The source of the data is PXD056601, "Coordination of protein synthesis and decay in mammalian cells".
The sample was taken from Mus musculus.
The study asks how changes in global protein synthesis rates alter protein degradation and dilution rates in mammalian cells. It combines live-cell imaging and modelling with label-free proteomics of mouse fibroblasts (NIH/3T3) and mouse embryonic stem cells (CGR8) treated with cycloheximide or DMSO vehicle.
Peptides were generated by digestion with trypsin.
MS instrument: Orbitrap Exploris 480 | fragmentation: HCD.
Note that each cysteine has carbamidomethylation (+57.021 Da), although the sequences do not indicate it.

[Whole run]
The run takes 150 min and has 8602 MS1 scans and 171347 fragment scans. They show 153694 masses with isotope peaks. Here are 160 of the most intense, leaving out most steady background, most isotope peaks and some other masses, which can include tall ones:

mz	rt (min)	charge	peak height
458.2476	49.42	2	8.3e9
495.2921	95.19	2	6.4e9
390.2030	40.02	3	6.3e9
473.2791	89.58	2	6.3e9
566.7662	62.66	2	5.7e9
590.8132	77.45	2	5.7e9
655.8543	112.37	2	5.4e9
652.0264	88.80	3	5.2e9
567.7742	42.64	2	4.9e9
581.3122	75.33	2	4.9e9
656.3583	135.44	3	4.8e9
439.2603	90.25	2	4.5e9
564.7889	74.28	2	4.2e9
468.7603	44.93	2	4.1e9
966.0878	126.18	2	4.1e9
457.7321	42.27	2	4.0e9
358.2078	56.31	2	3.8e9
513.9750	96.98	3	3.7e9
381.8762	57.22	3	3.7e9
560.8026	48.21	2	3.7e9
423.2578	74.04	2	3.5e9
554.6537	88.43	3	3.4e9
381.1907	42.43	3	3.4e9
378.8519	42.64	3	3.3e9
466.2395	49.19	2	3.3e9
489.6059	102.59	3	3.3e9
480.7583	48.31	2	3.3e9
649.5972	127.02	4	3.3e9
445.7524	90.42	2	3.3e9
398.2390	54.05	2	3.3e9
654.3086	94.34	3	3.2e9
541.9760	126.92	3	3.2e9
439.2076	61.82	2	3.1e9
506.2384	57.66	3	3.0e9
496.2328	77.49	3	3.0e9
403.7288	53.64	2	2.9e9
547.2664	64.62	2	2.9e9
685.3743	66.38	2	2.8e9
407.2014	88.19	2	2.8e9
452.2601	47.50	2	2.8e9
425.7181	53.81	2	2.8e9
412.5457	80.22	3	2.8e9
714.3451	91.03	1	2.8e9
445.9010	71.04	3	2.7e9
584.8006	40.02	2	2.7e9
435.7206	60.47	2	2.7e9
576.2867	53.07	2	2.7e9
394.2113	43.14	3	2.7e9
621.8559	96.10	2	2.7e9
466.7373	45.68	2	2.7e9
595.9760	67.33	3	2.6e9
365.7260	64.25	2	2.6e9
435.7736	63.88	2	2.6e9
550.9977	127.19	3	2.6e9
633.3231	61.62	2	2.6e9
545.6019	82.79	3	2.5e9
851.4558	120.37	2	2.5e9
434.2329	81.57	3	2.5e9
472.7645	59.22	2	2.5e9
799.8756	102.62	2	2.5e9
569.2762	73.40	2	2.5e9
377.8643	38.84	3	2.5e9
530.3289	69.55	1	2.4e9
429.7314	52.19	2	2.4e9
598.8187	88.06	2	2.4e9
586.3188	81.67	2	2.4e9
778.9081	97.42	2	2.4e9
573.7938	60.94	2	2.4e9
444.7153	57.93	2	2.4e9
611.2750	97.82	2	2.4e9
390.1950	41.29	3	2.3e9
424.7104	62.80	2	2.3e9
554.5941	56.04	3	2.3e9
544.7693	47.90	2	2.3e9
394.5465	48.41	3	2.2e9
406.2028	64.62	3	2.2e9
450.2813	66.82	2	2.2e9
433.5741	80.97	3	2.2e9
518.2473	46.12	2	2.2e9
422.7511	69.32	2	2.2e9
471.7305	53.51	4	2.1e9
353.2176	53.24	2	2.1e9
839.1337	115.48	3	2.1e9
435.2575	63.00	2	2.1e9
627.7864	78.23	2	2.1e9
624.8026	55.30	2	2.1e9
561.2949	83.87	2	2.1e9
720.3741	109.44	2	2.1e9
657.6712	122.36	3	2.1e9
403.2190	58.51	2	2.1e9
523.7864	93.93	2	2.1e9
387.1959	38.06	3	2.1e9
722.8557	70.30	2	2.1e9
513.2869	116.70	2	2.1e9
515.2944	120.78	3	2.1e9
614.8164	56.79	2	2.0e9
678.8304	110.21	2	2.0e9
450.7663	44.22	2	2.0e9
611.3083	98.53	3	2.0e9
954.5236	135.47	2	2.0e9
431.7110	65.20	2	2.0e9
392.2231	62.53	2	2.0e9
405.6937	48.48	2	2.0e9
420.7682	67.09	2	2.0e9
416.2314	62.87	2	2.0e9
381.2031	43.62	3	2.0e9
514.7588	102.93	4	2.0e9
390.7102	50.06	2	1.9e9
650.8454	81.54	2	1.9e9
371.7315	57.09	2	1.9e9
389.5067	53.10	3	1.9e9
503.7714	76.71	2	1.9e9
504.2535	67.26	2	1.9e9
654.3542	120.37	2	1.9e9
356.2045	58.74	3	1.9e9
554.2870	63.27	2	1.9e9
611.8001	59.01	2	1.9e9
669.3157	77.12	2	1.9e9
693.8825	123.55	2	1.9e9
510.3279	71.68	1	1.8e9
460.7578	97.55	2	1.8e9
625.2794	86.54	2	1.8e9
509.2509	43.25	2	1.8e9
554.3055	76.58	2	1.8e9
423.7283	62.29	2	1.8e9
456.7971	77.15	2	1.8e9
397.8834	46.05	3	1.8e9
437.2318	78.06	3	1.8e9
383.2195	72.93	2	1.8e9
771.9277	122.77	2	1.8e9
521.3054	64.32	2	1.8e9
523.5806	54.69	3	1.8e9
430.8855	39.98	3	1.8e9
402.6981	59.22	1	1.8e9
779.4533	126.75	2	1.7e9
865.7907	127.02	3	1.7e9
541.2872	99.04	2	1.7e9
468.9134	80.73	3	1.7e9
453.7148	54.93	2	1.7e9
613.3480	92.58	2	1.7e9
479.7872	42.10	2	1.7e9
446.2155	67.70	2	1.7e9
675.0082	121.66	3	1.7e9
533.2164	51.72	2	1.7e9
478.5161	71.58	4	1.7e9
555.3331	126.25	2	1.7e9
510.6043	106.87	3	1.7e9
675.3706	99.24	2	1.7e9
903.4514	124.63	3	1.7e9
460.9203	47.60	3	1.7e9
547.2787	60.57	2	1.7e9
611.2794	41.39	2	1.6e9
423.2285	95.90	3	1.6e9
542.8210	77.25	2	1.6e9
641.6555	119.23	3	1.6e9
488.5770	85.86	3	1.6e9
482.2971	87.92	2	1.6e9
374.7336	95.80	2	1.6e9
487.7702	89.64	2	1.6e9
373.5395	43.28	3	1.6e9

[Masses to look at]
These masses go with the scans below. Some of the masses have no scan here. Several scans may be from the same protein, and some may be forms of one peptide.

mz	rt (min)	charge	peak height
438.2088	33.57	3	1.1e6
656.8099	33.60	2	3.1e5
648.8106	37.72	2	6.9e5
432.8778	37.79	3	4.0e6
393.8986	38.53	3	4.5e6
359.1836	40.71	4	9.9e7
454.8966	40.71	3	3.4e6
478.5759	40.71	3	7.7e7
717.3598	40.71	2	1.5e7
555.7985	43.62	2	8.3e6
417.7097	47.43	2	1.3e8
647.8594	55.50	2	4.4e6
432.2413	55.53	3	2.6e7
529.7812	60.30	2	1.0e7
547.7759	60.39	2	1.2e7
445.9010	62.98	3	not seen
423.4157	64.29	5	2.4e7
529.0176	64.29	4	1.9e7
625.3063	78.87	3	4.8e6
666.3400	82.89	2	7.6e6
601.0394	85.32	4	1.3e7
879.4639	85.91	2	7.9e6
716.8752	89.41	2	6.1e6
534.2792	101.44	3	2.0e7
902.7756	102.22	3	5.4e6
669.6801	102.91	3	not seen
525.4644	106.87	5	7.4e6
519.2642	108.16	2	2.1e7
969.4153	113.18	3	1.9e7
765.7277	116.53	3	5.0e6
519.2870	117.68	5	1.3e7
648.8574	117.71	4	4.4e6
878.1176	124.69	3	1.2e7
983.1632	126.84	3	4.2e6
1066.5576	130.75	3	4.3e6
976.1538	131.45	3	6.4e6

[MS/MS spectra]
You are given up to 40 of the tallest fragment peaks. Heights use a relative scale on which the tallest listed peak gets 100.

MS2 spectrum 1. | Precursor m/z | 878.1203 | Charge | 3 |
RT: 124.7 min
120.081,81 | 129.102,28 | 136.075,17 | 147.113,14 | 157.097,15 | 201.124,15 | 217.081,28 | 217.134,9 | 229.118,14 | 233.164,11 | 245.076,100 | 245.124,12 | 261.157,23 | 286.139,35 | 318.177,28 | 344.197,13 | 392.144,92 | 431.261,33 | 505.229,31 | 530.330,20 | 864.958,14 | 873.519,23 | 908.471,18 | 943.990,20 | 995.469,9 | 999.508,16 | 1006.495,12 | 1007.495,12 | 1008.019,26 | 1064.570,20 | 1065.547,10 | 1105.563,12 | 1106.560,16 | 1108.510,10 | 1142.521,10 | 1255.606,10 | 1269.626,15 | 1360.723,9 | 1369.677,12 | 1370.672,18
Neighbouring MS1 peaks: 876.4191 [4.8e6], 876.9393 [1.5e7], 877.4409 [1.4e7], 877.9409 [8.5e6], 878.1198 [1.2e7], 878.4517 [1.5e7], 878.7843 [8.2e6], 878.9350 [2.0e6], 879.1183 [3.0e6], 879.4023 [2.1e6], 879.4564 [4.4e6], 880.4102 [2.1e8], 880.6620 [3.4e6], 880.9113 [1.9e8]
Proposed sequence: DEFLIQASPRDPENFPFVVLGNK
Confidence in the match: 99%
From: Ras-related protein Rab-7a (Rab7a, P51150)
Fragment matches: 120.081 [Imm-F], 129.102 [y1-H2O], 147.113 [y1], 217.081 [a2], 245.076 [b2], 261.157 [y2], 318.177 [y3], 344.197 [int(PFV)], 392.144 [b3], 431.261 [y4], 505.229 [b4], 530.330 [y5], 864.958 [y15++], 873.519 [y8], 908.471 [y16++], 943.990 [y17++], 999.508 [y18-NH3++], 1008.019 [y18++], 1064.570 [y19++], 1360.723 [y12], 1369.677 [b12], 1370.672 [b12 M+1]

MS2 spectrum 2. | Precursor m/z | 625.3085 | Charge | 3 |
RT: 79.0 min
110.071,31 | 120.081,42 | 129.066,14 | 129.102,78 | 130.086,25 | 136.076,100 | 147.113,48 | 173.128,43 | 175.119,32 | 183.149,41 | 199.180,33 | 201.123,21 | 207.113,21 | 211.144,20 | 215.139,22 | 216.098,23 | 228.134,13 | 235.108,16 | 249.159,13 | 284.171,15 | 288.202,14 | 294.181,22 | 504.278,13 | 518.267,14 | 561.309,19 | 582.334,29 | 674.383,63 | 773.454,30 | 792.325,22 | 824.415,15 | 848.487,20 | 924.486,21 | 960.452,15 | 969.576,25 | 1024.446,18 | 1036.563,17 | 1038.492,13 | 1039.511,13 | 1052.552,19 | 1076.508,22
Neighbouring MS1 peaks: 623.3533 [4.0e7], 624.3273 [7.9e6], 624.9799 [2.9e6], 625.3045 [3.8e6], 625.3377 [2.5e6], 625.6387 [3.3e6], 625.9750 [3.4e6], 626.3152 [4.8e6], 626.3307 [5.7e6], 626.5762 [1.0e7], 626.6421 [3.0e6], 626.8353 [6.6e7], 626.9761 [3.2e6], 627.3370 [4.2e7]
Proposed sequence: IHDNNESYQVGLSELR
Confidence in the match: 90%
From: RB1-inducible coiled-coil protein 1 (Rb1cc1, Q9ESK9)
Fragment matches: 110.071 [Imm-H], 136.076 [Imm-Y], 175.119 [y1], 288.202 [y2], 504.278 [y4], 674.383 [y6], 773.454 [y7], 792.325 [b7-H2O]

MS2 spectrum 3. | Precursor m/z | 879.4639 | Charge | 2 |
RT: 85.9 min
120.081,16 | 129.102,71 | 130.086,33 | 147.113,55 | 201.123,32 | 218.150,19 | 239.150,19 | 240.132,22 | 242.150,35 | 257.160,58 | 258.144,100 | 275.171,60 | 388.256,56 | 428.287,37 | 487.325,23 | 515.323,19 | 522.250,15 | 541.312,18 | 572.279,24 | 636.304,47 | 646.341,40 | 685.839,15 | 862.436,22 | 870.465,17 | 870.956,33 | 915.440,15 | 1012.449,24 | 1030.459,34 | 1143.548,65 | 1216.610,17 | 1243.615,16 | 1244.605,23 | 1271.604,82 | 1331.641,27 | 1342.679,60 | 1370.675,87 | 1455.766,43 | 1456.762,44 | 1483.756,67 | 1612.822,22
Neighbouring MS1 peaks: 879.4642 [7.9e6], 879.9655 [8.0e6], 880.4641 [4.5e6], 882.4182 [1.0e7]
Proposed sequence: EVQCLRDELQVIQK
Confidence in the match: 90%
From: TRIO and F-actin-binding protein (Triobp, Q99KW3)
Fragment matches: 129.102 [y1-H2O], 130.086 [y1-NH3], 147.113 [y1], 201.123 [a2], 242.150 [int(LQ)], 257.160 [y2-H2O], 258.144 [y2-NH3], 275.171 [y2], 388.256 [y3], 487.325 [y4], 572.279 [b9++], 636.304 [b10++], 685.839 [b11++], 870.465 [prec-H2O++], 870.956 [prec-NH3++], 1012.449 [b8-H2O], 1030.459 [b8], 1143.548 [b9], 1243.615 [a10], 1271.604 [b10], 1342.679 [a11], 1370.675 [b11], 1455.766 [a12], 1456.762 [a12 M+1], 1483.756 [b12]

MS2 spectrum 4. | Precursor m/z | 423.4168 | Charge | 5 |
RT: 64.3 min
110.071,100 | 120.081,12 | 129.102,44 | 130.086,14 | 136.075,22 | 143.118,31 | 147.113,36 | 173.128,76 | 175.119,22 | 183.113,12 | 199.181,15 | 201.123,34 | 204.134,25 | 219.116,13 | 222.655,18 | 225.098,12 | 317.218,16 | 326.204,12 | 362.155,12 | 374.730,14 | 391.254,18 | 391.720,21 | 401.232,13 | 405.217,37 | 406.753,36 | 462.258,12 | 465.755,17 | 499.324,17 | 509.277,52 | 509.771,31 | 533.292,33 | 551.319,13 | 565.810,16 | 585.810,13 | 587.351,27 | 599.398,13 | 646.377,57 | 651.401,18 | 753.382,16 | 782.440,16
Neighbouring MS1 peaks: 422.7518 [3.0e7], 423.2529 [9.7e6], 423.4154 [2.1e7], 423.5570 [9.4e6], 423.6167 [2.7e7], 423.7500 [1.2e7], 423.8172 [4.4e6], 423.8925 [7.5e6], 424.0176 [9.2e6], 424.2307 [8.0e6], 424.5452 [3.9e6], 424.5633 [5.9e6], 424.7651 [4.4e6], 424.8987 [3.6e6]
Proposed sequence: HNQELHSHLSEEIDRLR
Confidence in the match: 90%
From: TRIO and F-actin-binding protein (Triobp, Q99KW3)
Fragment matches: 110.071 [Imm-H], 175.119 [y1], 222.655 [y3++], 362.155 [b3-H2O], 401.232 [y6++], 465.755 [y7++], 565.810 [y9++]

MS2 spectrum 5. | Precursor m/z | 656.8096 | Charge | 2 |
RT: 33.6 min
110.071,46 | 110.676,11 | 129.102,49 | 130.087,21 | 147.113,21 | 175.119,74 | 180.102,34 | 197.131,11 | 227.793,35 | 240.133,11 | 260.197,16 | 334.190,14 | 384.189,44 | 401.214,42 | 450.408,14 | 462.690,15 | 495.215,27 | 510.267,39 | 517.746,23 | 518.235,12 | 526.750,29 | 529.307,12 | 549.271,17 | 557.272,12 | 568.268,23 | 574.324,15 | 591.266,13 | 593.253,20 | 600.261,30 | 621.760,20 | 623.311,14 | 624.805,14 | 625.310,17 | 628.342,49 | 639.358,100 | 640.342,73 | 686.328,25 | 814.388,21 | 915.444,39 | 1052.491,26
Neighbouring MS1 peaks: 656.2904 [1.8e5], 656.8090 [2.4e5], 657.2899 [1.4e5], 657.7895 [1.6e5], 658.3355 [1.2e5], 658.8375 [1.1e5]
Proposed sequence: IM[Oxidation]HTQHCEIK
Confidence in the match: 99%
From: RB1-inducible coiled-coil protein 1 (Rb1cc1, Q9ESK9)
Fragment matches: 110.071 [Imm-H], 129.102 [y1-H2O], 130.087 [y1-NH3], 147.113 [y1], 260.197 [y2], 334.190 [b3-CH4SO], 462.690 [b7++], 517.746 [y8-H2O++], 518.235 [y8-NH3++], 526.750 [y8++], 549.271 [y4], 568.268 [y9-CH4SO++], 591.266 [y9-H2O++], 600.261 [y9++], 686.328 [y5], 814.388 [y6], 915.444 [y7], 1052.491 [y8]

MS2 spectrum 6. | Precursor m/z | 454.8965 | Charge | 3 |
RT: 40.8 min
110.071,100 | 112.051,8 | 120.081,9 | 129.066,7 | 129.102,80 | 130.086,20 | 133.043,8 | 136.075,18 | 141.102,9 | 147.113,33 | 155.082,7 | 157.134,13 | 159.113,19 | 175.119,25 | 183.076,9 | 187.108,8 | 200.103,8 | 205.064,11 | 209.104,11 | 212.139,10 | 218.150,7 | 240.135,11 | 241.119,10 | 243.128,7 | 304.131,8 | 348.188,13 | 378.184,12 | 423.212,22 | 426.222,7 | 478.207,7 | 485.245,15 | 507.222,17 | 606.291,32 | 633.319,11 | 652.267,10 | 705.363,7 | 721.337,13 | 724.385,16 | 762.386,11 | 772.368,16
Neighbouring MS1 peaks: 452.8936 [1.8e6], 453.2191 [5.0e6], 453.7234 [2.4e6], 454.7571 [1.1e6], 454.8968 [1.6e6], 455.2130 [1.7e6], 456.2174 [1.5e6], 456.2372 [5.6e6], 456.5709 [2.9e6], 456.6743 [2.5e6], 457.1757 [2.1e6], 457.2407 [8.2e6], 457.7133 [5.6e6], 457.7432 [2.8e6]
Proposed sequence: AQAHEDIIHGSGK
Confidence in the match: 90%
From: Quinone oxidoreductase (Cryz, P47199)
Fragment matches: 110.071 [Imm-H], 129.102 [y1-H2O], 130.086 [y1-NH3], 147.113 [y1], 183.076 [b2-NH3], 187.108 [y2-NH3], 200.103 [b2], 243.128 [y5++], 348.188 [y4], 485.245 [y5], 652.267 [b6]

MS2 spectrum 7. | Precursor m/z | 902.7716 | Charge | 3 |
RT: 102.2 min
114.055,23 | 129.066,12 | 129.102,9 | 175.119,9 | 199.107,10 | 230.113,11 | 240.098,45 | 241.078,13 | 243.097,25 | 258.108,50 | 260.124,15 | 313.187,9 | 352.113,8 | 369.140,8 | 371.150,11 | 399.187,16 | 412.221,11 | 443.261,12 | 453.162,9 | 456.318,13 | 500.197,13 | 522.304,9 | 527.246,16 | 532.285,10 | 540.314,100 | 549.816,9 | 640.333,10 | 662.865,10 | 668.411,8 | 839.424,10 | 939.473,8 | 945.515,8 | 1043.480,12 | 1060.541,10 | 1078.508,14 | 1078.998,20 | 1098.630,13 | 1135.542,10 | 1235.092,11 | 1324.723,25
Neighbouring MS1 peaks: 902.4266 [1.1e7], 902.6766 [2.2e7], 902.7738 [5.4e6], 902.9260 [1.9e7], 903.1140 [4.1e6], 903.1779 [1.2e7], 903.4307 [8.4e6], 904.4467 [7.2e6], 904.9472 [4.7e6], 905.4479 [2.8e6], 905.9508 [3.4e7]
Proposed sequence: QETEVELYNEFPEPIKLDKNDR
Confidence in the match: 90%
From: Ras-related protein Rab-7a (Rab7a, P51150)
Fragment matches: 175.119 [y1], 230.113 [a2], 240.098 [b2-H2O], 258.108 [b2], 532.285 [y4], 549.816 [y9++], 662.865 [y11++], 939.473 [y15++], 1060.541 [y17++], 1098.630 [y9], 1324.723 [y11]

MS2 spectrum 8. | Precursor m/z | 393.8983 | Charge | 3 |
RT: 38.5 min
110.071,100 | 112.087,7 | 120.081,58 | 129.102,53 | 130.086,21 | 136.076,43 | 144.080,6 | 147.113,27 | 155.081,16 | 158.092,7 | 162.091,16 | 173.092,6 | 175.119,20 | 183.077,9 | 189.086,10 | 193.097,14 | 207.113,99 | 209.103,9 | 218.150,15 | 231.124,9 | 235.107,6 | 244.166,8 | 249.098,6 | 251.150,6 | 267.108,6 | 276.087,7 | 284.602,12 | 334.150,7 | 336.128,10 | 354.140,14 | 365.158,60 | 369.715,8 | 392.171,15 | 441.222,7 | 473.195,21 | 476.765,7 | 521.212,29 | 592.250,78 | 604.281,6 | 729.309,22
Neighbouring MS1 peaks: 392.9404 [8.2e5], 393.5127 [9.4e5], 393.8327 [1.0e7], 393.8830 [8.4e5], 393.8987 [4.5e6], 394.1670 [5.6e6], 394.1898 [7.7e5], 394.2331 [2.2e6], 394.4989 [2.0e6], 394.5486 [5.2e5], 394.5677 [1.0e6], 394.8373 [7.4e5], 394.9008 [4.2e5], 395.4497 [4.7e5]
Proposed sequence: VKHLENQIAK
Confidence in the match: 90%
From: RB1-inducible coiled-coil protein 1 (Rb1cc1, Q9ESK9)
Fragment matches: 110.071 [Imm-H], 129.102 [y1-H2O], 130.086 [y1-NH3], 147.113 [y1], 218.150 [y2], 476.765 [y8++]
Probable co-eluting peptide: SFSEHAECGR/3 at m/z 393.83, with 175.119 [y1], 235.107 [b2], 392.171 [y3], 521.212 [y4], 592.250 [y5], 729.309 [y6]

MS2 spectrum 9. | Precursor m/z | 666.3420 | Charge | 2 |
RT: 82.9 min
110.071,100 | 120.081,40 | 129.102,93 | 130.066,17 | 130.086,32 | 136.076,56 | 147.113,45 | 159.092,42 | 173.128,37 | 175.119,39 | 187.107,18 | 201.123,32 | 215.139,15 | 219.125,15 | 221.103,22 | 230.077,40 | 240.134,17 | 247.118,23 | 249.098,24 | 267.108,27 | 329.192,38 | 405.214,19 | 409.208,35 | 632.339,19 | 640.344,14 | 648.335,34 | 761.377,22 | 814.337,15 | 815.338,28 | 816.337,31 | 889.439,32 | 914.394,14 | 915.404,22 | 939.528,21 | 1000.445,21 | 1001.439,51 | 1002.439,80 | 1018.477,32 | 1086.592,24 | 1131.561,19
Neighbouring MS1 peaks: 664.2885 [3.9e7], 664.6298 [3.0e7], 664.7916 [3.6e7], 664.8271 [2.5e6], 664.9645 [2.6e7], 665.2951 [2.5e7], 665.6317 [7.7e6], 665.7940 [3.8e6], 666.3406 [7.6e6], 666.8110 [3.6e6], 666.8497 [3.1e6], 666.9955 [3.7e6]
Proposed sequence: SLLEQETENLR
Confidence in the match: 99%
From: RB1-inducible coiled-coil protein 1 (Rb1cc1, Q9ESK9)
Fragment matches: 173.128 [a2], 175.119 [y1], 201.123 [b2], 632.339 [y5], 761.377 [y6], 889.439 [y7], 1018.477 [y8], 1131.561 [y9]

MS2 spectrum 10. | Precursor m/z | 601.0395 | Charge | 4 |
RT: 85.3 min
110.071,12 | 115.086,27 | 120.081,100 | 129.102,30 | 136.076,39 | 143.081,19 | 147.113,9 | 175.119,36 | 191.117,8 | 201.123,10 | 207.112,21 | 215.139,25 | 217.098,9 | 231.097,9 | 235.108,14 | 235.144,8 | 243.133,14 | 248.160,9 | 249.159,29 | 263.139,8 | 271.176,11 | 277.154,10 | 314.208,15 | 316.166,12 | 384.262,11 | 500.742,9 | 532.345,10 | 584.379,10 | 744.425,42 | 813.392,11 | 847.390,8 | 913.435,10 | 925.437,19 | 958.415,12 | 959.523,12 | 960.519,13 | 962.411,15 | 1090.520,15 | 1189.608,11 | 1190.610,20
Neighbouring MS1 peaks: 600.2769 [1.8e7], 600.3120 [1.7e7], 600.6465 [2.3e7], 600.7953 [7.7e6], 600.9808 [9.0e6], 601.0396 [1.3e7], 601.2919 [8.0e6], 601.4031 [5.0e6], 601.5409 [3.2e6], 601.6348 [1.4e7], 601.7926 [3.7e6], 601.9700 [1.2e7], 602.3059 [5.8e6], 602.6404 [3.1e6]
Proposed sequence: AAAQDSHSSIQTIKDDLCHFR selected as M+1
Confidence in the match: 90%
From: RB1-inducible coiled-coil protein 1 (Rb1cc1, Q9ESK9)
Fragment matches: 110.071 [Imm-H], 115.086 [a2], 120.081 [Imm-F], 143.081 [b2], 175.119 [y1], 847.390 [y6], 962.411 [y7], 1090.520 [y8]

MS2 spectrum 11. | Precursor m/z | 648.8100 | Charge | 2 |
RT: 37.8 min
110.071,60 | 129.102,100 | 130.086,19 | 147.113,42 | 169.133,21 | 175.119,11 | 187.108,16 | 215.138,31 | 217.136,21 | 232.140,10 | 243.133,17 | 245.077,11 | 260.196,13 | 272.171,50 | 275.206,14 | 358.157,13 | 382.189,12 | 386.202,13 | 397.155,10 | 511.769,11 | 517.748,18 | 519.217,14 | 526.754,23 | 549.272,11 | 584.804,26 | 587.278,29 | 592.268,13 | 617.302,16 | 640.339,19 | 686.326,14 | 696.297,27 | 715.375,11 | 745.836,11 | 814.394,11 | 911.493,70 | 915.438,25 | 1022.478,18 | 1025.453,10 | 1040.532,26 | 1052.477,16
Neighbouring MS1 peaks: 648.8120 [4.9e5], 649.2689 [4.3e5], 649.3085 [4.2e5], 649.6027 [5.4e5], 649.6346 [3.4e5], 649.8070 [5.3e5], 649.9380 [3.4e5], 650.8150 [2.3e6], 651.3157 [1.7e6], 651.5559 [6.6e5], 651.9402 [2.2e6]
Compared with scan 5, this peptide measures about 16.00 Da lighter. Shared peaks include that scan's y1, y2, y4, y5, y6, y7, y8 and y8++. Shifted by that mass, divided by the ion's charge: that scan's y9++ to 592.268.
Proposed sequence: IMHTQHCEIK
Confidence in the match: 99%
From: RB1-inducible coiled-coil protein 1 (Rb1cc1, Q9ESK9)
Fragment matches: 110.071 [Imm-H], 129.102 [y1-H2O], 130.086 [y1-NH3], 147.113 [y1], 217.136 [a2], 260.196 [y2], 382.189 [b3], 517.748 [y8-H2O++], 519.217 [b8++], 526.754 [y8++], 549.272 [y4], 592.268 [y9++], 686.326 [y5], 814.394 [y6], 915.438 [y7], 1052.477 [y8]

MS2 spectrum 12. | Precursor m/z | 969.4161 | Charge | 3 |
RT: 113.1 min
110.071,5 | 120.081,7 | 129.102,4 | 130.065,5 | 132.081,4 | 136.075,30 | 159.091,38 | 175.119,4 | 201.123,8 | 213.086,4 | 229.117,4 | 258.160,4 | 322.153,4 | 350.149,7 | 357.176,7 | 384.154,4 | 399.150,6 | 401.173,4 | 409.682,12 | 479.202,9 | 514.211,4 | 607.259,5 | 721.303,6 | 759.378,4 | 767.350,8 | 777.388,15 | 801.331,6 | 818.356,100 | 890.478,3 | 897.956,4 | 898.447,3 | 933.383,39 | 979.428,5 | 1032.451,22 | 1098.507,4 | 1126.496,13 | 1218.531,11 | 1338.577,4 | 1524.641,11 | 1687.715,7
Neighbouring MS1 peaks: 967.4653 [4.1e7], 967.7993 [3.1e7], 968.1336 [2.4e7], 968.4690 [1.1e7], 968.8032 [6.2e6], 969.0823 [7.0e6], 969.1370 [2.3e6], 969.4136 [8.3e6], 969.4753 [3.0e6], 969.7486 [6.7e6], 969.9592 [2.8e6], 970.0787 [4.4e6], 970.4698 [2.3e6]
Proposed sequence: no confident match

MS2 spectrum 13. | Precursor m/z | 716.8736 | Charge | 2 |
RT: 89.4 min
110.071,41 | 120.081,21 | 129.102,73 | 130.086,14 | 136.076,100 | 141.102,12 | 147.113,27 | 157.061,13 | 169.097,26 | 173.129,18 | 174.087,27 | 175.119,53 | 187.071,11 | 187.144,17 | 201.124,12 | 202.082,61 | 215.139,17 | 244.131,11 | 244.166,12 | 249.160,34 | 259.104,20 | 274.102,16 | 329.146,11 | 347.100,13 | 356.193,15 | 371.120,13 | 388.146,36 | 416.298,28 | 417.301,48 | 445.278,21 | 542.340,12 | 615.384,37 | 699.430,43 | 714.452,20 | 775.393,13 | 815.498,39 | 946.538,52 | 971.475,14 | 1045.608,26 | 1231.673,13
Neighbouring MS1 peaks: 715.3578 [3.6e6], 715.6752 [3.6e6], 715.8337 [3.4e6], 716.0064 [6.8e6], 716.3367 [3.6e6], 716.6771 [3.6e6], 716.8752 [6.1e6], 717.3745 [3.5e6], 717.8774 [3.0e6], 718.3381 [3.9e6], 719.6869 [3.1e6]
Proposed sequence: NSGEVMTVGINAIK
Confidence in the match: 99%
From: Protein SDA1 homolog (Sdad1, Q80UZ2)
Fragment matches: 129.102 [y1-H2O], 130.086 [y1-NH3], 147.113 [y1], 174.087 [a2], 202.082 [b2], 259.104 [b3], 274.102 [int(SGE)], 356.193 [int(GINA)], 371.120 [b4-NH3], 388.146 [b4], 445.278 [y4], 615.384 [y6], 714.452 [y7], 815.498 [y8], 946.538 [y9], 1045.608 [y10], 1231.673 [y12]

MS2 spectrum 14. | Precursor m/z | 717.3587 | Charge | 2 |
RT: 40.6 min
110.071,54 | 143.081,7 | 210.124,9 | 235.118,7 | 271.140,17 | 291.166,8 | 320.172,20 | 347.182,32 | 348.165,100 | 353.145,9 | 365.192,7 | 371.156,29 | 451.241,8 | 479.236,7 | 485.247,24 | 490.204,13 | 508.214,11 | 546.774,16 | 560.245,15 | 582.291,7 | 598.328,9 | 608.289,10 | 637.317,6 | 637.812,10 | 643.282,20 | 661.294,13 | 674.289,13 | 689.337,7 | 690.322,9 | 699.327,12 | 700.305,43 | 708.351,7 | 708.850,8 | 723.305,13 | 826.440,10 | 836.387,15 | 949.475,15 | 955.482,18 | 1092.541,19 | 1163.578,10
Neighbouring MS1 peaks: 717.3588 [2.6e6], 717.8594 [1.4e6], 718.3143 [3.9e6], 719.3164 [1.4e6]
Compared with scan 6, the neutral mass is about 71.04 Da heavier. The two peak together, so the shorter may have broken off the longer in the ion source. The peaks in common include that scan's y5. Moved by the same mass: that scan's b2 to 271.140 (b3 here), b6 to 723.305 (b7 here).
Proposed sequence: AAQAHEDIIHGSGK
Confidence in the match: 99%
From: Quinone oxidoreductase (Cryz, P47199)
Fragment matches: 110.071 [Imm-H], 143.081 [b2], 271.140 [b3], 291.166 [y3], 451.241 [a5], 479.236 [b5], 485.247 [y5], 546.774 [y10++], 582.291 [y11++], 598.328 [y6], 637.317 [y12-H2O++], 637.812 [y12-NH3++], 708.351 [prec-H2O++], 708.850 [prec-NH3++], 723.305 [b7], 826.440 [y8], 836.387 [b8], 949.475 [b9], 955.482 [y9], 1092.541 [y10], 1163.578 [y11]

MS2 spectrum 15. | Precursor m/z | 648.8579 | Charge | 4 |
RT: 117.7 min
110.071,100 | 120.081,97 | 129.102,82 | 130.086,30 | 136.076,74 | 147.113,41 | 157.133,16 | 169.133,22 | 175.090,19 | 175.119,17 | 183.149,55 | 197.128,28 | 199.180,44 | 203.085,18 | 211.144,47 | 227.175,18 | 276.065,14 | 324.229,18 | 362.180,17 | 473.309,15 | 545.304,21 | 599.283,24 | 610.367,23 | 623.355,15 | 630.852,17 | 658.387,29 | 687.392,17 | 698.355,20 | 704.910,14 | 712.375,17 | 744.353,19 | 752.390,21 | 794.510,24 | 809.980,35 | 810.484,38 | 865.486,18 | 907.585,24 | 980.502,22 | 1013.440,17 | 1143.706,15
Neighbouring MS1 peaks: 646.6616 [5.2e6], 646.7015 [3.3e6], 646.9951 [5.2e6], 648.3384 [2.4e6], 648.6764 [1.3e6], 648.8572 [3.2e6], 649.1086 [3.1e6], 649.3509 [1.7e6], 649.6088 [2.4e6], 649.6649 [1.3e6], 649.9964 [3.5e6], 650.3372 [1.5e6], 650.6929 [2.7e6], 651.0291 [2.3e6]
Proposed sequence: VPLLCDFEPLHQHVLALHNLVK
Confidence in the match: 90%
From: RB1-inducible coiled-coil protein 1 (Rb1cc1, Q9ESK9)
Fragment matches: 110.071 [Imm-H], 120.081 [Imm-F], 129.102 [y1-H2O], 130.086 [y1-NH3], 147.113 [y1], 169.133 [a2], 183.149 [int(PL-CO)], 197.128 [b2], 199.180 [int(LL-CO)], 211.144 [int(PL)], 227.175 [int(LL)], 276.065 [int(CD)], 324.229 [int(PLL)], 473.309 [y4], 599.283 [int(PLLCD)], 610.367 [y5], 698.355 [b6], 704.910 [y12++], 809.980 [y14++], 810.484 [y14++ M+1], 865.486 [y15-H2O++], 1143.706 [y10]

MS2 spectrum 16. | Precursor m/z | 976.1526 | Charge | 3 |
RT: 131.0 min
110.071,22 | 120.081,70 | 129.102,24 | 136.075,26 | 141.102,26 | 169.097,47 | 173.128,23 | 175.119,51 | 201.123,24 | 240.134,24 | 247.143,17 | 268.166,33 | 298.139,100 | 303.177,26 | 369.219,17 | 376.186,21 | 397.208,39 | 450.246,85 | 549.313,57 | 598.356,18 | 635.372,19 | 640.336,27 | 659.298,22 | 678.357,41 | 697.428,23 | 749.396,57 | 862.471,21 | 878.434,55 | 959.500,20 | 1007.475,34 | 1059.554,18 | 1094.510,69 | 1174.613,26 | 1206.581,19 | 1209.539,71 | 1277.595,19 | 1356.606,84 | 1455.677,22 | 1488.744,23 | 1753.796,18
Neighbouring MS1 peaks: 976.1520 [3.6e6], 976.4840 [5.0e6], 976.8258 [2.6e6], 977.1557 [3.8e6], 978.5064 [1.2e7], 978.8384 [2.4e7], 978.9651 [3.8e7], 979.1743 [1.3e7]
Proposed sequence: LTALQAVTTFGAPAEVFDSEEAEVFQR
Confidence in the match: 99%
From: Bromodomain-containing protein 7 (Brd7, O88665)
Fragment matches: 120.081 [Imm-F], 141.102 [int(AP-CO)], 169.097 [int(AP)], 173.128 [int(VT-CO)], 175.119 [y1], 201.123 [int(VT)], 240.134 [int(APA)], 247.143 [int(VF)], 268.166 [b3-H2O], 298.139 [int(PAE)], 303.177 [y2], 376.186 [int(EVF)], 397.208 [int(PAEV)], 450.246 [y3], 549.313 [y4], 598.356 [b6], 678.357 [y5], 697.428 [b7], 749.396 [y6], 878.434 [y7], 1007.475 [y8], 1094.510 [y9], 1209.539 [y10], 1356.606 [y11], 1455.677 [y12]

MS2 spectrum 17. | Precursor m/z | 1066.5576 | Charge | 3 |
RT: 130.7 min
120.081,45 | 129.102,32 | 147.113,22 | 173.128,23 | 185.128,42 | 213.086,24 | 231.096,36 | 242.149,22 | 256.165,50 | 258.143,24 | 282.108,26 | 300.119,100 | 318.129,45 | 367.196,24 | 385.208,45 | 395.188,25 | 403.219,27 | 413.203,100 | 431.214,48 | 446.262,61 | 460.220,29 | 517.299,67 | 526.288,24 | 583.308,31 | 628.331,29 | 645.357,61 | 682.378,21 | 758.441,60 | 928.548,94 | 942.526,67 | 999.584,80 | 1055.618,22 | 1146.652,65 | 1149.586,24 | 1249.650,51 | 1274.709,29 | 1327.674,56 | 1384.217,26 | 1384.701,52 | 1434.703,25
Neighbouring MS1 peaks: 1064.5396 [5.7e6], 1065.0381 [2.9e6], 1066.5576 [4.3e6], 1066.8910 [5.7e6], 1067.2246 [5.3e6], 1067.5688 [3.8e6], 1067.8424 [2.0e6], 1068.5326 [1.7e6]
Proposed sequence: ETSIIGVSLSSSTKEEFQQFAGLLQAGIEK
Confidence in the match: 99%
From: Quinone oxidoreductase (Cryz, P47199)
Fragment matches: 120.081 [Imm-F], 129.102 [y1-H2O], 147.113 [y1], 213.086 [b2-H2O], 231.096 [b2], 242.149 [int(LQ)], 258.143 [y2-H2O], 300.119 [b3-H2O], 318.129 [b3], 403.219 [a4], 413.203 [b4-H2O], 431.214 [b4], 446.262 [y4], 517.299 [y5], 526.288 [b5-H2O], 583.308 [b6-H2O], 628.331 [y6-NH3], 645.357 [y6], 682.378 [b7-H2O], 758.441 [y7], 928.548 [y9], 999.584 [y10], 1146.652 [y11], 1149.586 [y21++], 1249.650 [y23++], 1274.709 [y12], 1384.217 [y26++]

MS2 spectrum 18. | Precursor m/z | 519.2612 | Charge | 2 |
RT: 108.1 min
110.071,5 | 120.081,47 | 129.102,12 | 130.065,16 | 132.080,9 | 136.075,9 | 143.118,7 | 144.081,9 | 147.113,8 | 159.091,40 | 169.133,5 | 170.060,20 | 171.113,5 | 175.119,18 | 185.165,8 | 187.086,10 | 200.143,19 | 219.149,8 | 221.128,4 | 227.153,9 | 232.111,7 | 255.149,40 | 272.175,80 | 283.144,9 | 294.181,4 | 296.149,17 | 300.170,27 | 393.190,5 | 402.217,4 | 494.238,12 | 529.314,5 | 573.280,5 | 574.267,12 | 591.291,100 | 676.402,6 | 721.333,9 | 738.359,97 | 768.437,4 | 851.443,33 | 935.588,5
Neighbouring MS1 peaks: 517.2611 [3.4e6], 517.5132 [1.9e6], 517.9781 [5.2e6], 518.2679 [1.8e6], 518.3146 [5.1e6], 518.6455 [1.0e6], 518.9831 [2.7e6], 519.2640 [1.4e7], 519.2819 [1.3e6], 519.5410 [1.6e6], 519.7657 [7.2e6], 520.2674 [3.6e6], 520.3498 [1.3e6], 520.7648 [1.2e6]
Proposed sequence: WLFPTSMR
Confidence in the match: 90%
From: Lysosomal thioesterase PPT2 (Ppt2, O35448)
Fragment matches: 120.081 [Imm-F], 159.091 [Imm-W], 175.119 [y1], 272.175 [a2], 296.149 [y5++], 300.170 [b2], 393.190 [y3], 494.238 [y4], 573.280 [y5-H2O], 574.267 [y5-NH3], 591.291 [y5], 721.333 [y6-NH3], 738.359 [y6], 851.443 [y7]

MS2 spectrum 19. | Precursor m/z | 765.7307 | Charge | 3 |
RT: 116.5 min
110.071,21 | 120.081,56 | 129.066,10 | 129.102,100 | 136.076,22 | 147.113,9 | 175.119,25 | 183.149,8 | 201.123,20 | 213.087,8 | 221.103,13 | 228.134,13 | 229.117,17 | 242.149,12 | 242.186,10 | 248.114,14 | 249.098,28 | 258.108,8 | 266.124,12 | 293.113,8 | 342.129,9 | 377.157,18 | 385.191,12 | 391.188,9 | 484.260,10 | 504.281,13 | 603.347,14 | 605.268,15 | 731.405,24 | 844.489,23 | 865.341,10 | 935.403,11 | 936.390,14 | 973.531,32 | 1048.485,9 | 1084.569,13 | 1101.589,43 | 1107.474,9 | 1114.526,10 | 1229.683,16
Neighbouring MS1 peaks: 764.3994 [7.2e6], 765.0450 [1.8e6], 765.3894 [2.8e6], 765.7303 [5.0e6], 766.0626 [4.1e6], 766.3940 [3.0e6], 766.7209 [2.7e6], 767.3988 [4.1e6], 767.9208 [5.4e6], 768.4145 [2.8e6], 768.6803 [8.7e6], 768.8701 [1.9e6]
Proposed sequence: QHQLDMEALKQELQVLSER
Confidence in the match: 99%
From: TRIO and F-actin-binding protein (Triobp, Q99KW3)
Fragment matches: 110.071 [Imm-H], 175.119 [y1], 201.123 [int(LS)], 228.134 [int(QV)], 229.117 [int(LD)], 242.149 [int(QL)], 242.186 [int(LK)], 248.114 [b2-H2O], 249.098 [b2-NH3], 258.108 [int(QE)], 266.124 [b2], 377.157 [b3-NH3], 504.281 [y4], 603.347 [y5], 605.268 [b5-NH3], 731.405 [y6], 844.489 [y7], 935.403 [b8-H2O], 936.390 [b8-NH3], 973.531 [y8], 1048.485 [b9-H2O], 1084.569 [y9-NH3], 1101.589 [y9], 1229.683 [y10]

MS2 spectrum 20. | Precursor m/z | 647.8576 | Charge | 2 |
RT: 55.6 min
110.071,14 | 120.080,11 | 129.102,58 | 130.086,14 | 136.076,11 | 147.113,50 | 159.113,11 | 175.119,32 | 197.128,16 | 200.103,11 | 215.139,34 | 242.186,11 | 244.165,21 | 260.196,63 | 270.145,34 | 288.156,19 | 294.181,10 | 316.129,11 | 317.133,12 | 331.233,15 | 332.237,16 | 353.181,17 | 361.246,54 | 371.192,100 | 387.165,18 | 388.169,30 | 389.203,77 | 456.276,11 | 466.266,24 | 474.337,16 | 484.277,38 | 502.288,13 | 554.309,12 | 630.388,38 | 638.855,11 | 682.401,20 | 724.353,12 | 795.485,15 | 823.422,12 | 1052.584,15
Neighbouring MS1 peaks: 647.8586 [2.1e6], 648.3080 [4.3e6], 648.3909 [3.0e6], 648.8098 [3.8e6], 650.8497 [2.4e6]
Proposed sequence: EIEQLKEHLR
Confidence in the match: 98%
From: TRIO and F-actin-binding protein (Triobp, Q99KW3)
Fragment matches: 110.071 [Imm-H], 175.119 [y1], 215.139 [a2], 554.309 [y4], 638.855 [prec-H2O++], 682.401 [y5], 795.485 [y6], 1052.584 [y8]

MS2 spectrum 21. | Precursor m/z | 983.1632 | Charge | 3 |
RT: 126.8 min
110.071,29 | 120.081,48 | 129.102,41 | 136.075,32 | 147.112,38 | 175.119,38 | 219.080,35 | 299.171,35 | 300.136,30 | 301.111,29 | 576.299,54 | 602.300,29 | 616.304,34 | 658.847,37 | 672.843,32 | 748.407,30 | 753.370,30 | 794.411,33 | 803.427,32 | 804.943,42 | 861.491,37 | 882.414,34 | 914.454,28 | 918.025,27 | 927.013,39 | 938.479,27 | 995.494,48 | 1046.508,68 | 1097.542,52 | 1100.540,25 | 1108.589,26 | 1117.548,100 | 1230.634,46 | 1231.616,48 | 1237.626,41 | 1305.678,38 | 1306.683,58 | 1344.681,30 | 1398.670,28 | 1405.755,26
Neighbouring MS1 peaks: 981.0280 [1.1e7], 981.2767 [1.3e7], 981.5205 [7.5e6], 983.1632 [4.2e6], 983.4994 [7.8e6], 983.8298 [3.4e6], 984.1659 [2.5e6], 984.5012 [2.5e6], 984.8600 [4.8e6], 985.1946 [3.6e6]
Proposed sequence: MSVGDKDKGVDVIIEMLANENLSNDLK
Confidence in the match: 90%
From: Quinone oxidoreductase (Cryz, P47199)
Fragment matches: 129.102 [y1-H2O], 147.112 [y1], 219.080 [b2], 299.171 [int(LAN)], 300.136 [b3-H2O], 576.299 [y5], 616.304 [b12++], 672.843 [b13++], 803.427 [y7], 914.454 [y8-H2O], 1046.508 [y9], 1117.548 [y10], 1230.634 [y11], 1344.681 [b13]

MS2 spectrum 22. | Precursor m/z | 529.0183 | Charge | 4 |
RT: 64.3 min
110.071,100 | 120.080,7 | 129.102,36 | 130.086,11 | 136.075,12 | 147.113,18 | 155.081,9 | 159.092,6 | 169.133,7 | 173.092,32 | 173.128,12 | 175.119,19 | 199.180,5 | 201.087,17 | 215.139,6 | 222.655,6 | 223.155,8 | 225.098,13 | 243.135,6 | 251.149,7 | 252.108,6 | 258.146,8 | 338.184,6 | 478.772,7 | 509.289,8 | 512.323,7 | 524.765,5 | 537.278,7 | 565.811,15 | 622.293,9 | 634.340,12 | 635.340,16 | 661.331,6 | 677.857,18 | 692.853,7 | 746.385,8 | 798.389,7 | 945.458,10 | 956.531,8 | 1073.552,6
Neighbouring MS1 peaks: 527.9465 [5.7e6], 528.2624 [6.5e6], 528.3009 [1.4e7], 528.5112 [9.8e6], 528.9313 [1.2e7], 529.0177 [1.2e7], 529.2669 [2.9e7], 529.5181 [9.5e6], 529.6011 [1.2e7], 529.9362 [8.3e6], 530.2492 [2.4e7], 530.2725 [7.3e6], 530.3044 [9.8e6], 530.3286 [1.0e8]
The same neutral mass as scan 4, in a different charge state and at about the same time. The peaks in common include scan 4's y1, y3++ and y9++.
Proposed sequence: HNQELHSHLSEEIDRLR
Confidence in the match: 90%
From: TRIO and F-actin-binding protein (Triobp, Q99KW3)
Fragment matches: 110.071 [Imm-H], 175.119 [y1], 222.655 [y3++], 252.108 [b2], 338.184 [int(LHS)], 524.765 [prec-NH3++++], 565.811 [y9++], 622.293 [b5], 634.340 [y10++], 677.857 [y11++], 746.385 [y12++]
Probable co-eluting peptide: AEDPVKFHEAWQK/3 at m/z 528.93, with 147.113 [y1], 201.087 [b2], 661.331 [y5], 798.389 [y6], 945.458 [y7], 1073.552 [y8]

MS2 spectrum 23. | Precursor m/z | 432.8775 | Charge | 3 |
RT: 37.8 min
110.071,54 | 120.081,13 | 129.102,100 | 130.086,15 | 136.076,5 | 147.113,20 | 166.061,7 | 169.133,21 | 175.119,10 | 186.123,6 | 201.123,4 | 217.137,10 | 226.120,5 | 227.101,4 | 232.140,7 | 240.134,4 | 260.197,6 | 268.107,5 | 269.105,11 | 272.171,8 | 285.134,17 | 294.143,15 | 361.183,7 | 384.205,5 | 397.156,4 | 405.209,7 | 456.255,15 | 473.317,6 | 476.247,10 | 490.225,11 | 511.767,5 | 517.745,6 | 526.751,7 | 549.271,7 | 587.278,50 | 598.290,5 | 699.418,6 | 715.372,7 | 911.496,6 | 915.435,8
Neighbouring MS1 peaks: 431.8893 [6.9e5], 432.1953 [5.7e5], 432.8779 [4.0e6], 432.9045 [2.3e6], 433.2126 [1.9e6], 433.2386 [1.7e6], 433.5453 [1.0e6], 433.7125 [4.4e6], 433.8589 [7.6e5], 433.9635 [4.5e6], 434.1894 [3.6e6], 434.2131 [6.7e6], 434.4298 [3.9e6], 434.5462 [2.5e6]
The same neutral mass as scan 11, at another charge and at about the same time. Shared peaks include that scan's y1, y2, y4, y7 and y8++.
Proposed sequence: IMHTQHCEIK
Confidence in the match: 99%
From: RB1-inducible coiled-coil protein 1 (Rb1cc1, Q9ESK9)
Fragment matches: 110.071 [Imm-H], 129.102 [y1-H2O], 130.086 [y1-NH3], 147.113 [y1], 217.137 [a2], 260.197 [y2], 517.745 [y8-H2O++], 526.751 [y8++], 549.271 [y4], 915.435 [y7]

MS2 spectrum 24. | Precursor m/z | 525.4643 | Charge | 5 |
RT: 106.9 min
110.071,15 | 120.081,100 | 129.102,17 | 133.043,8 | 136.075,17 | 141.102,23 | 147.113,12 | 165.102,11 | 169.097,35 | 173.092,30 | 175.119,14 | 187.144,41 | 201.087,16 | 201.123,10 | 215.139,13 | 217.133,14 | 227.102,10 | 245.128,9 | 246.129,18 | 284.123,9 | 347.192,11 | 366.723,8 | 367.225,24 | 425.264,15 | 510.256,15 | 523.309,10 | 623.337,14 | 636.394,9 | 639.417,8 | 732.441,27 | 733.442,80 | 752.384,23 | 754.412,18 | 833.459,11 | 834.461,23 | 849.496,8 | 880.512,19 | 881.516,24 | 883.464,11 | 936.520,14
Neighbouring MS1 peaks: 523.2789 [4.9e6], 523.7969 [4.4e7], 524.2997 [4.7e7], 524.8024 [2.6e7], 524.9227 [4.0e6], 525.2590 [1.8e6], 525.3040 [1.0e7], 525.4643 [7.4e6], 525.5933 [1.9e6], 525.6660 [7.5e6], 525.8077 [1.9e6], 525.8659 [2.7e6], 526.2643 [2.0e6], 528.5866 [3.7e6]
Proposed sequence: AEFQCLEQNHLKELEDTLHIR
Confidence in the match: 90%
From: RB1-inducible coiled-coil protein 1 (Rb1cc1, Q9ESK9)
Fragment matches: 110.071 [Imm-H], 120.081 [Imm-F], 133.043 [Imm-C(cam)], 173.092 [a2], 175.119 [y1], 201.087 [b2], 425.264 [y3], 754.412 [y6], 883.464 [y7]

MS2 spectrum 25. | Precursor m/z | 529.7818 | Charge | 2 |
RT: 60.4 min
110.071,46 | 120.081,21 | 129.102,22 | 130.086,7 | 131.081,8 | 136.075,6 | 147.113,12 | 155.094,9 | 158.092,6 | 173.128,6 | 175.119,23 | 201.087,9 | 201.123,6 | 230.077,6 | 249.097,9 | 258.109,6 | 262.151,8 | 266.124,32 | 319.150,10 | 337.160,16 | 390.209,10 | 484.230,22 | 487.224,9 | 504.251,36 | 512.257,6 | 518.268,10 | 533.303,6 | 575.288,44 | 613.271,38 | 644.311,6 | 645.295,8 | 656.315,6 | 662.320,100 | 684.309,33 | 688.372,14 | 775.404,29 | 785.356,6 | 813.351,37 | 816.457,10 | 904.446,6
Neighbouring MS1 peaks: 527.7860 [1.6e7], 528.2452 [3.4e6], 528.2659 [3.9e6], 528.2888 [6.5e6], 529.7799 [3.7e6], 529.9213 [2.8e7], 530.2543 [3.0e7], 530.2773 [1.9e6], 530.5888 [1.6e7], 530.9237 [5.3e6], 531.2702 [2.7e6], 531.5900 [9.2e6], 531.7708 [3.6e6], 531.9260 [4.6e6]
Proposed sequence: AGELGLGGAGTR
Confidence in the match: 60%
From: Nuclear protein AMMECR1 (Ammecr1, Q9JHT5), if the peptide is right
Fragment matches: 158.092 [y1-NH3], 175.119 [y1], 258.109 [b3], 518.268 [y6], 688.372 [y8]
Probable co-eluting peptide: HQAFEAELSANQSR/3 at m/z 529.92, with 262.151 [y2], 266.124 [b2], 337.160 [b3], 390.209 [y3], 484.230 [b4], 504.251 [y4], 575.288 [y5], 613.271 [b5], 662.320 [y6], 684.309 [b6], 775.404 [y7], 813.351 [b7], 904.446 [y8]

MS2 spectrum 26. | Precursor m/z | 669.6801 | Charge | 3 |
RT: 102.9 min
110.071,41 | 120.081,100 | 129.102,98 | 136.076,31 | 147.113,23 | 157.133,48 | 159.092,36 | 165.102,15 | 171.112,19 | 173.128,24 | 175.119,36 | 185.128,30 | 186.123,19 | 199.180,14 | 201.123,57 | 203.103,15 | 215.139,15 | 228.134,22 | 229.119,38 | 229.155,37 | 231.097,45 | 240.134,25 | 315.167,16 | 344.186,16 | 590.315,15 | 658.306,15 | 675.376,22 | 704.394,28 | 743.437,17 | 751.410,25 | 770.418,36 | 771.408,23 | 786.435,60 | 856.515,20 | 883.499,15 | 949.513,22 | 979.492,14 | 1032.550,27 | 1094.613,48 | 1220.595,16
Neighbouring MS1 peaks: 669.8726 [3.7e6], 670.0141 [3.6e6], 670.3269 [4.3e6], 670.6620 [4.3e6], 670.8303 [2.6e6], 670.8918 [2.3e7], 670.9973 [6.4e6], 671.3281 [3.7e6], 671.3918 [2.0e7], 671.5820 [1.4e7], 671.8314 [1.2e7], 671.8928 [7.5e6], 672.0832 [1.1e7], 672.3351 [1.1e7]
Proposed sequence: ALMTIEKDQCISELISR
Confidence in the match: 90%
From: RB1-inducible coiled-coil protein 1 (Rb1cc1, Q9ESK9)
Fragment matches: 157.133 [a2], 175.119 [y1], 185.128 [b2], 344.186 [y6-NH3++], 704.394 [y6], 770.418 [b7-NH3], 1220.595 [y10]

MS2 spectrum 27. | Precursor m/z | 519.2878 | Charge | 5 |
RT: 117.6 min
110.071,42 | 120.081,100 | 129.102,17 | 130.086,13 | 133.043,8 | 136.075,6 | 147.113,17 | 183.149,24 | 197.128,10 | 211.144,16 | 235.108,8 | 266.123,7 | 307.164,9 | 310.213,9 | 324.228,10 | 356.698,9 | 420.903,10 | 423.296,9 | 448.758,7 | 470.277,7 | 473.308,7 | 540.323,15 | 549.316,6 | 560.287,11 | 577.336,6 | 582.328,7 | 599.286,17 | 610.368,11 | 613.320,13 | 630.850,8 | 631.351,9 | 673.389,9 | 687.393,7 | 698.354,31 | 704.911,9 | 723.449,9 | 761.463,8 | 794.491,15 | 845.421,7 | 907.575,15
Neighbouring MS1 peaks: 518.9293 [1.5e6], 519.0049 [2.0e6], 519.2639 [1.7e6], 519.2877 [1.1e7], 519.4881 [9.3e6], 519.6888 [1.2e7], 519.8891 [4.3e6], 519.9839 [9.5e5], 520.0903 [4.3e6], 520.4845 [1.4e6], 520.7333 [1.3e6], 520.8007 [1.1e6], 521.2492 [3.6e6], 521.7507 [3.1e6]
The same neutral mass as scan 15, at another charge and at about the same time. Shared peaks include that scan's b2, b6, y1, y4, y5 and y12++.
Proposed sequence: VPLLCDFEPLHQHVLALHNLVK
Confidence in the match: 99%
From: RB1-inducible coiled-coil protein 1 (Rb1cc1, Q9ESK9)
Fragment matches: 110.071 [Imm-H], 120.081 [Imm-F], 129.102 [y1-H2O], 130.086 [y1-NH3], 133.043 [Imm-C(cam)], 147.113 [y1], 183.149 [int(PL-CO)], 197.128 [b2], 211.144 [int(PL)], 266.123 [int(HQ)], 310.213 [b3], 324.228 [int(PLL)], 423.296 [b4], 470.277 [y12+++], 473.308 [y4], 540.323 [y14+++], 599.286 [int(PLLCD)], 610.368 [y5], 613.320 [int(PLHQH)], 698.354 [b6], 704.911 [y12++], 723.449 [y6], 794.491 [y7], 845.421 [b7], 907.575 [y8]

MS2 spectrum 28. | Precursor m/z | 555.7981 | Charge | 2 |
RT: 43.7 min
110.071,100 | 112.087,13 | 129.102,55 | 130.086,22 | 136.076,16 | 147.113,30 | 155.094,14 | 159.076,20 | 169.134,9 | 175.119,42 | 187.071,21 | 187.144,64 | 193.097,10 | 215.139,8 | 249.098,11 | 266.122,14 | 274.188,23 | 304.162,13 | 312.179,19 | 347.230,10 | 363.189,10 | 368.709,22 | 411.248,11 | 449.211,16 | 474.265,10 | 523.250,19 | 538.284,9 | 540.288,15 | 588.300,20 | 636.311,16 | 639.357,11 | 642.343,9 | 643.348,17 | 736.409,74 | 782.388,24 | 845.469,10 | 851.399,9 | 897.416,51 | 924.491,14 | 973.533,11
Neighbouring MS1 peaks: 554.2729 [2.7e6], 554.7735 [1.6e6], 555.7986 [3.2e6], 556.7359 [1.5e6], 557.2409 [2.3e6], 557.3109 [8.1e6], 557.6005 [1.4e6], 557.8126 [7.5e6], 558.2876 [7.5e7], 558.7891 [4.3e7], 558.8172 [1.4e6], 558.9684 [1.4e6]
Proposed sequence: HQQELQSLK
Confidence in the match: 99%
From: RB1-inducible coiled-coil protein 1 (Rb1cc1, Q9ESK9)
Fragment matches: 110.071 [Imm-H], 129.102 [y1-H2O], 130.086 [y1-NH3], 147.113 [y1], 249.098 [b2-NH3], 266.122 [b2], 347.230 [y3], 636.311 [b5], 845.469 [y7], 851.399 [b7], 973.533 [y8]

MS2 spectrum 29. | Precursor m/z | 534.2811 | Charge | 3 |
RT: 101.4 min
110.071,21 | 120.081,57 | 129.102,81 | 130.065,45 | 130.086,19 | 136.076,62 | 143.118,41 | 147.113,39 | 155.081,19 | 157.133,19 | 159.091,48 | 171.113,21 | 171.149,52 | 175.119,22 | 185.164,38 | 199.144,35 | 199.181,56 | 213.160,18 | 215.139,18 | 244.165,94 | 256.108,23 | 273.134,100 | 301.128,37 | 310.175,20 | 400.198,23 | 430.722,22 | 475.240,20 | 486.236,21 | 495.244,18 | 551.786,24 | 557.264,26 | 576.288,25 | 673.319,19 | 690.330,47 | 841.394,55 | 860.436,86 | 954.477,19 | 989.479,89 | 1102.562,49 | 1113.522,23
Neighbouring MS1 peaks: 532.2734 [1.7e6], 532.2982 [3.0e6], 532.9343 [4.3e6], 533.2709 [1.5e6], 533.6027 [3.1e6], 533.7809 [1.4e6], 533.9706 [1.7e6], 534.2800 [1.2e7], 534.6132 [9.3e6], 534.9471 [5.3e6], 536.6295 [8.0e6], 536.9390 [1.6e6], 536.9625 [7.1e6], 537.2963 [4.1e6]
Proposed sequence: NWVVLEGLNTHYR
Confidence in the match: 99%
From: Large ribosomal subunit protein uL24m (Mrpl24, Q9CQ06)
Fragment matches: 110.071 [Imm-H], 136.076 [Imm-Y], 143.118 [int(GL-CO)], 159.091 [Imm-W], 171.113 [int(GL)], 171.149 [int(VV-CO)], 175.119 [y1], 185.164 [int(VL-CO)], 199.144 [int(VV)], 213.160 [int(VL)], 273.134 [a2], 301.128 [b2], 400.198 [b3], 430.722 [y7++], 475.240 [y3], 486.236 [y8-H2O++], 495.244 [y8++], 551.786 [y9++], 576.288 [y4], 690.330 [y5], 860.436 [y7], 989.479 [y8], 1102.562 [y9]

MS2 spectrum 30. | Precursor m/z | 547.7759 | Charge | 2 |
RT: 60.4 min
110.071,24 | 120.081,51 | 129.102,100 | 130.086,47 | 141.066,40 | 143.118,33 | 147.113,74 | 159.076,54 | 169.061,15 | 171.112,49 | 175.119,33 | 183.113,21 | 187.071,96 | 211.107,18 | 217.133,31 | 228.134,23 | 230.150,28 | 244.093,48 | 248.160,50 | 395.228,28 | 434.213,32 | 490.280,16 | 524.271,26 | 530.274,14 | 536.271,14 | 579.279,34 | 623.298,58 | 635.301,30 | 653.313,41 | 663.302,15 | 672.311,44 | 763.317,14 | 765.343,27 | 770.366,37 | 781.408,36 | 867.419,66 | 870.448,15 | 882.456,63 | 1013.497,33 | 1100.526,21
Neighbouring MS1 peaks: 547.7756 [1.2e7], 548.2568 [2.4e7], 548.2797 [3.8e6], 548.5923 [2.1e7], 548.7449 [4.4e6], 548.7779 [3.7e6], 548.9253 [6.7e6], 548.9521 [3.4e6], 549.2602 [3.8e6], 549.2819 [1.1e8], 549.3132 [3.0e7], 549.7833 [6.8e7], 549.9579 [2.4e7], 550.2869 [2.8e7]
Proposed sequence: INPFSSSTNK
Confidence in the match: 98%
From: Protein SDA1 homolog (Sdad1, Q80UZ2)
Fragment matches: 120.081 [Imm-F], 129.102 [y1-H2O], 130.086 [y1-NH3], 147.113 [y1], 211.107 [b2-NH3], 228.134 [b2], 434.213 [y8++], 536.271 [y5], 623.298 [y6], 770.366 [y7], 867.419 [y8]
Probable co-eluting peptide: LGEGEGSMTKEEFTK/3 at m/z 548.26, with 171.112 [b2], 248.160 [y2], 395.228 [y3], 524.271 [y4], 653.313 [y5], 781.408 [y6], 882.456 [y7], 1013.497 [y8], 1100.526 [y9]

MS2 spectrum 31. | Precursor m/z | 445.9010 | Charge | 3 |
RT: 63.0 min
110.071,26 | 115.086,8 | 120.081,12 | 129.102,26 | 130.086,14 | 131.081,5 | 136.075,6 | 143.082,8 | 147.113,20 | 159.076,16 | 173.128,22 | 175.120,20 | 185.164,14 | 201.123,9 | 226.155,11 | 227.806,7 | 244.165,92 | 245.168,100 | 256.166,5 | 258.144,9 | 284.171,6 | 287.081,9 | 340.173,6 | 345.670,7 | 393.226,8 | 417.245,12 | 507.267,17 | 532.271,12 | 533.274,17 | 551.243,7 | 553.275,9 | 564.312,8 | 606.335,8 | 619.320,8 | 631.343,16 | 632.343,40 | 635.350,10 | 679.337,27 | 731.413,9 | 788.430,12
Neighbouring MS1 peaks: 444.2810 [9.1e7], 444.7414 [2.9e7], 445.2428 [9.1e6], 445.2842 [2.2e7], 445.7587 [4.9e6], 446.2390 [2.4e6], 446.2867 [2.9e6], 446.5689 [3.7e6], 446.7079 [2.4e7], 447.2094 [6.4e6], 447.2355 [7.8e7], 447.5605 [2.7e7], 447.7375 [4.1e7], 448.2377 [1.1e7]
Proposed sequence: TTNTSLVTSFHK
Confidence in the match: 90%
From: RB1-inducible coiled-coil protein 1 (Rb1cc1, Q9ESK9)
Fragment matches: 110.071 [Imm-H], 120.081 [Imm-F], 129.102 [y1-H2O], 130.086 [y1-NH3], 147.113 [y1], 284.171 [y2], 619.320 [y5]

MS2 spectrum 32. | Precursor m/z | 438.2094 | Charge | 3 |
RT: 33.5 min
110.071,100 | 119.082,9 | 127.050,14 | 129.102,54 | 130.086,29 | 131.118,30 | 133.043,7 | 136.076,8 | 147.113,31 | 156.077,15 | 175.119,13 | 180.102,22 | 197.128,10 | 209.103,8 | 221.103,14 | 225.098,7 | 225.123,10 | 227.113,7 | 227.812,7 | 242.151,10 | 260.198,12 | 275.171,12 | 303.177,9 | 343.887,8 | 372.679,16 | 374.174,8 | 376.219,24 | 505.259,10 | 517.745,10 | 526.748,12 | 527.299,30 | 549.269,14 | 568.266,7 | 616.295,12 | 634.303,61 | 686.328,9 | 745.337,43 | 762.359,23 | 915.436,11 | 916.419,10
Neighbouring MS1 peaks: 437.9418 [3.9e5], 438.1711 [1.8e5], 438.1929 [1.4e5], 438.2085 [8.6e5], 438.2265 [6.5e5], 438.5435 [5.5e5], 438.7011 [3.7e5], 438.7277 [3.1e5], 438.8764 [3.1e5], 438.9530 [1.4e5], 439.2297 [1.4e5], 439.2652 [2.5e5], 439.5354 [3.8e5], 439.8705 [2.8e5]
Same neutral mass as scan 5, at another charge and at about the same time. Shared peaks include scan 5's y1, y2, y4, y5, y7 and y8++.
Proposed sequence: IM[Oxidation]HTQHCEIK
Confidence in the match: 99%
From: RB1-inducible coiled-coil protein 1 (Rb1cc1, Q9ESK9)
Fragment matches: 110.071 [Imm-H], 129.102 [y1-H2O], 130.086 [y1-NH3], 133.043 [Imm-C(cam)], 147.113 [y1], 197.128 [b2-CH4SO], 260.198 [y2], 517.745 [y8-H2O++], 526.748 [y8++], 549.269 [y4], 686.328 [y5], 915.436 [y7]

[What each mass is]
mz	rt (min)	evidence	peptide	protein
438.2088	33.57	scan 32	IM[Oxidation]HTQHCEIK	Rb1cc1
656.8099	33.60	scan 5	IM[Oxidation]HTQHCEIK	Rb1cc1
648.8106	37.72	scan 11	IMHTQHCEIK	Rb1cc1
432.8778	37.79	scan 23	IMHTQHCEIK	Rb1cc1
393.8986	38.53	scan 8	VKHLENQIAK	Rb1cc1
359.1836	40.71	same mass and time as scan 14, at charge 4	AAQAHEDIIHGSGK	Cryz
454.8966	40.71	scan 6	AQAHEDIIHGSGK	Cryz
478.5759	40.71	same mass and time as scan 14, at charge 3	AAQAHEDIIHGSGK	Cryz
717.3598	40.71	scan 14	AAQAHEDIIHGSGK	Cryz
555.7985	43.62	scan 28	HQQELQSLK	Rb1cc1
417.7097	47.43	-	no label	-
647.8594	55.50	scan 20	EIEQLKEHLR	Triobp
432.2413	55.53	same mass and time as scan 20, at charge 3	EIEQLKEHLR	Triobp
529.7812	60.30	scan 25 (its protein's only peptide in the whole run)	AGELGLGGAGTR (uncertain)	Ammecr1, if the peptide is right (rests on one peptide)
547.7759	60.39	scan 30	INPFSSSTNK	Sdad1
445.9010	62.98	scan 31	TTNTSLVTSFHK	Rb1cc1
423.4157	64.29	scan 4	HNQELHSHLSEEIDRLR	Triobp
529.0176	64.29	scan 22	HNQELHSHLSEEIDRLR	Triobp
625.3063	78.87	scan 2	IHDNNESYQVGLSELR	Rb1cc1
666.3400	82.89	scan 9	SLLEQETENLR	Rb1cc1
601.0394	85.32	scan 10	AAAQDSHSSIQTIKDDLCHFR selected as M+1	Rb1cc1
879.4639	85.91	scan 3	EVQCLRDELQVIQK	Triobp
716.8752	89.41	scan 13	NSGEVMTVGINAIK	Sdad1
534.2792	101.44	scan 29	NWVVLEGLNTHYR	Mrpl24
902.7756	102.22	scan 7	QETEVELYNEFPEPIKLDKNDR	Rab7a
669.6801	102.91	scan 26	ALMTIEKDQCISELISR	Rb1cc1
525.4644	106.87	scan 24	AEFQCLEQNHLKELEDTLHIR	Rb1cc1
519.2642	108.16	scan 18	WLFPTSMR	Ppt2
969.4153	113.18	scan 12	no label	-
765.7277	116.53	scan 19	QHQLDMEALKQELQVLSER	Triobp
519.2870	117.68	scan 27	VPLLCDFEPLHQHVLALHNLVK	Rb1cc1
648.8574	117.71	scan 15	VPLLCDFEPLHQHVLALHNLVK	Rb1cc1
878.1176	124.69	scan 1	DEFLIQASPRDPENFPFVVLGNK	Rab7a
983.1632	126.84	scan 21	MSVGDKDKGVDVIIEMLANENLSNDLK	Cryz
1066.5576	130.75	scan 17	ETSIIGVSLSSSTKEEFQQFAGLLQAGIEK	Cryz
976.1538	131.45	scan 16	LTALQAVTTFGAPAEVFDSEEAEVFQR	Brd7

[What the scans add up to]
- Scans 1 and 7: 2 peptides of Ras-related protein Rab-7a (Rab7a, P51150). These scans cover residues 104-126 and 176-197 of its 207 residues.
- Scans 2, 5, 8, 9, 10, 11, 15, 23, 24, 26, 27, 28, 31 and 32: 10 peptides of RB1-inducible coiled-coil protein 1 (Rb1cc1, Q9ESK9). These scans cover residues 249-260, 598-619, 802-822, 862-870, 939-948, 974-994, 1087-1097, 1107-1139 and 1260-1269 of its 1588 residues.
- Scans 3, 4, 19, 20 and 22: 4 peptides of TRIO and F-actin-binding protein (Triobp, Q99KW3). These scans cover residues 1840-1858, 1893-1909, 1949-1962 and 1987-1996 of its 2014 residues.
- Scans 6, 14, 17 and 21: 4 peptides of Quinone oxidoreductase (Cryz, P47199). These scans cover residues 211-237, 265-294 and 310-323 of its 331 residues.
- Scans 13 and 30: 2 peptides of Protein SDA1 homolog (Sdad1, Q80UZ2). These scans cover residues 386-399 and 634-643 of its 687 residues.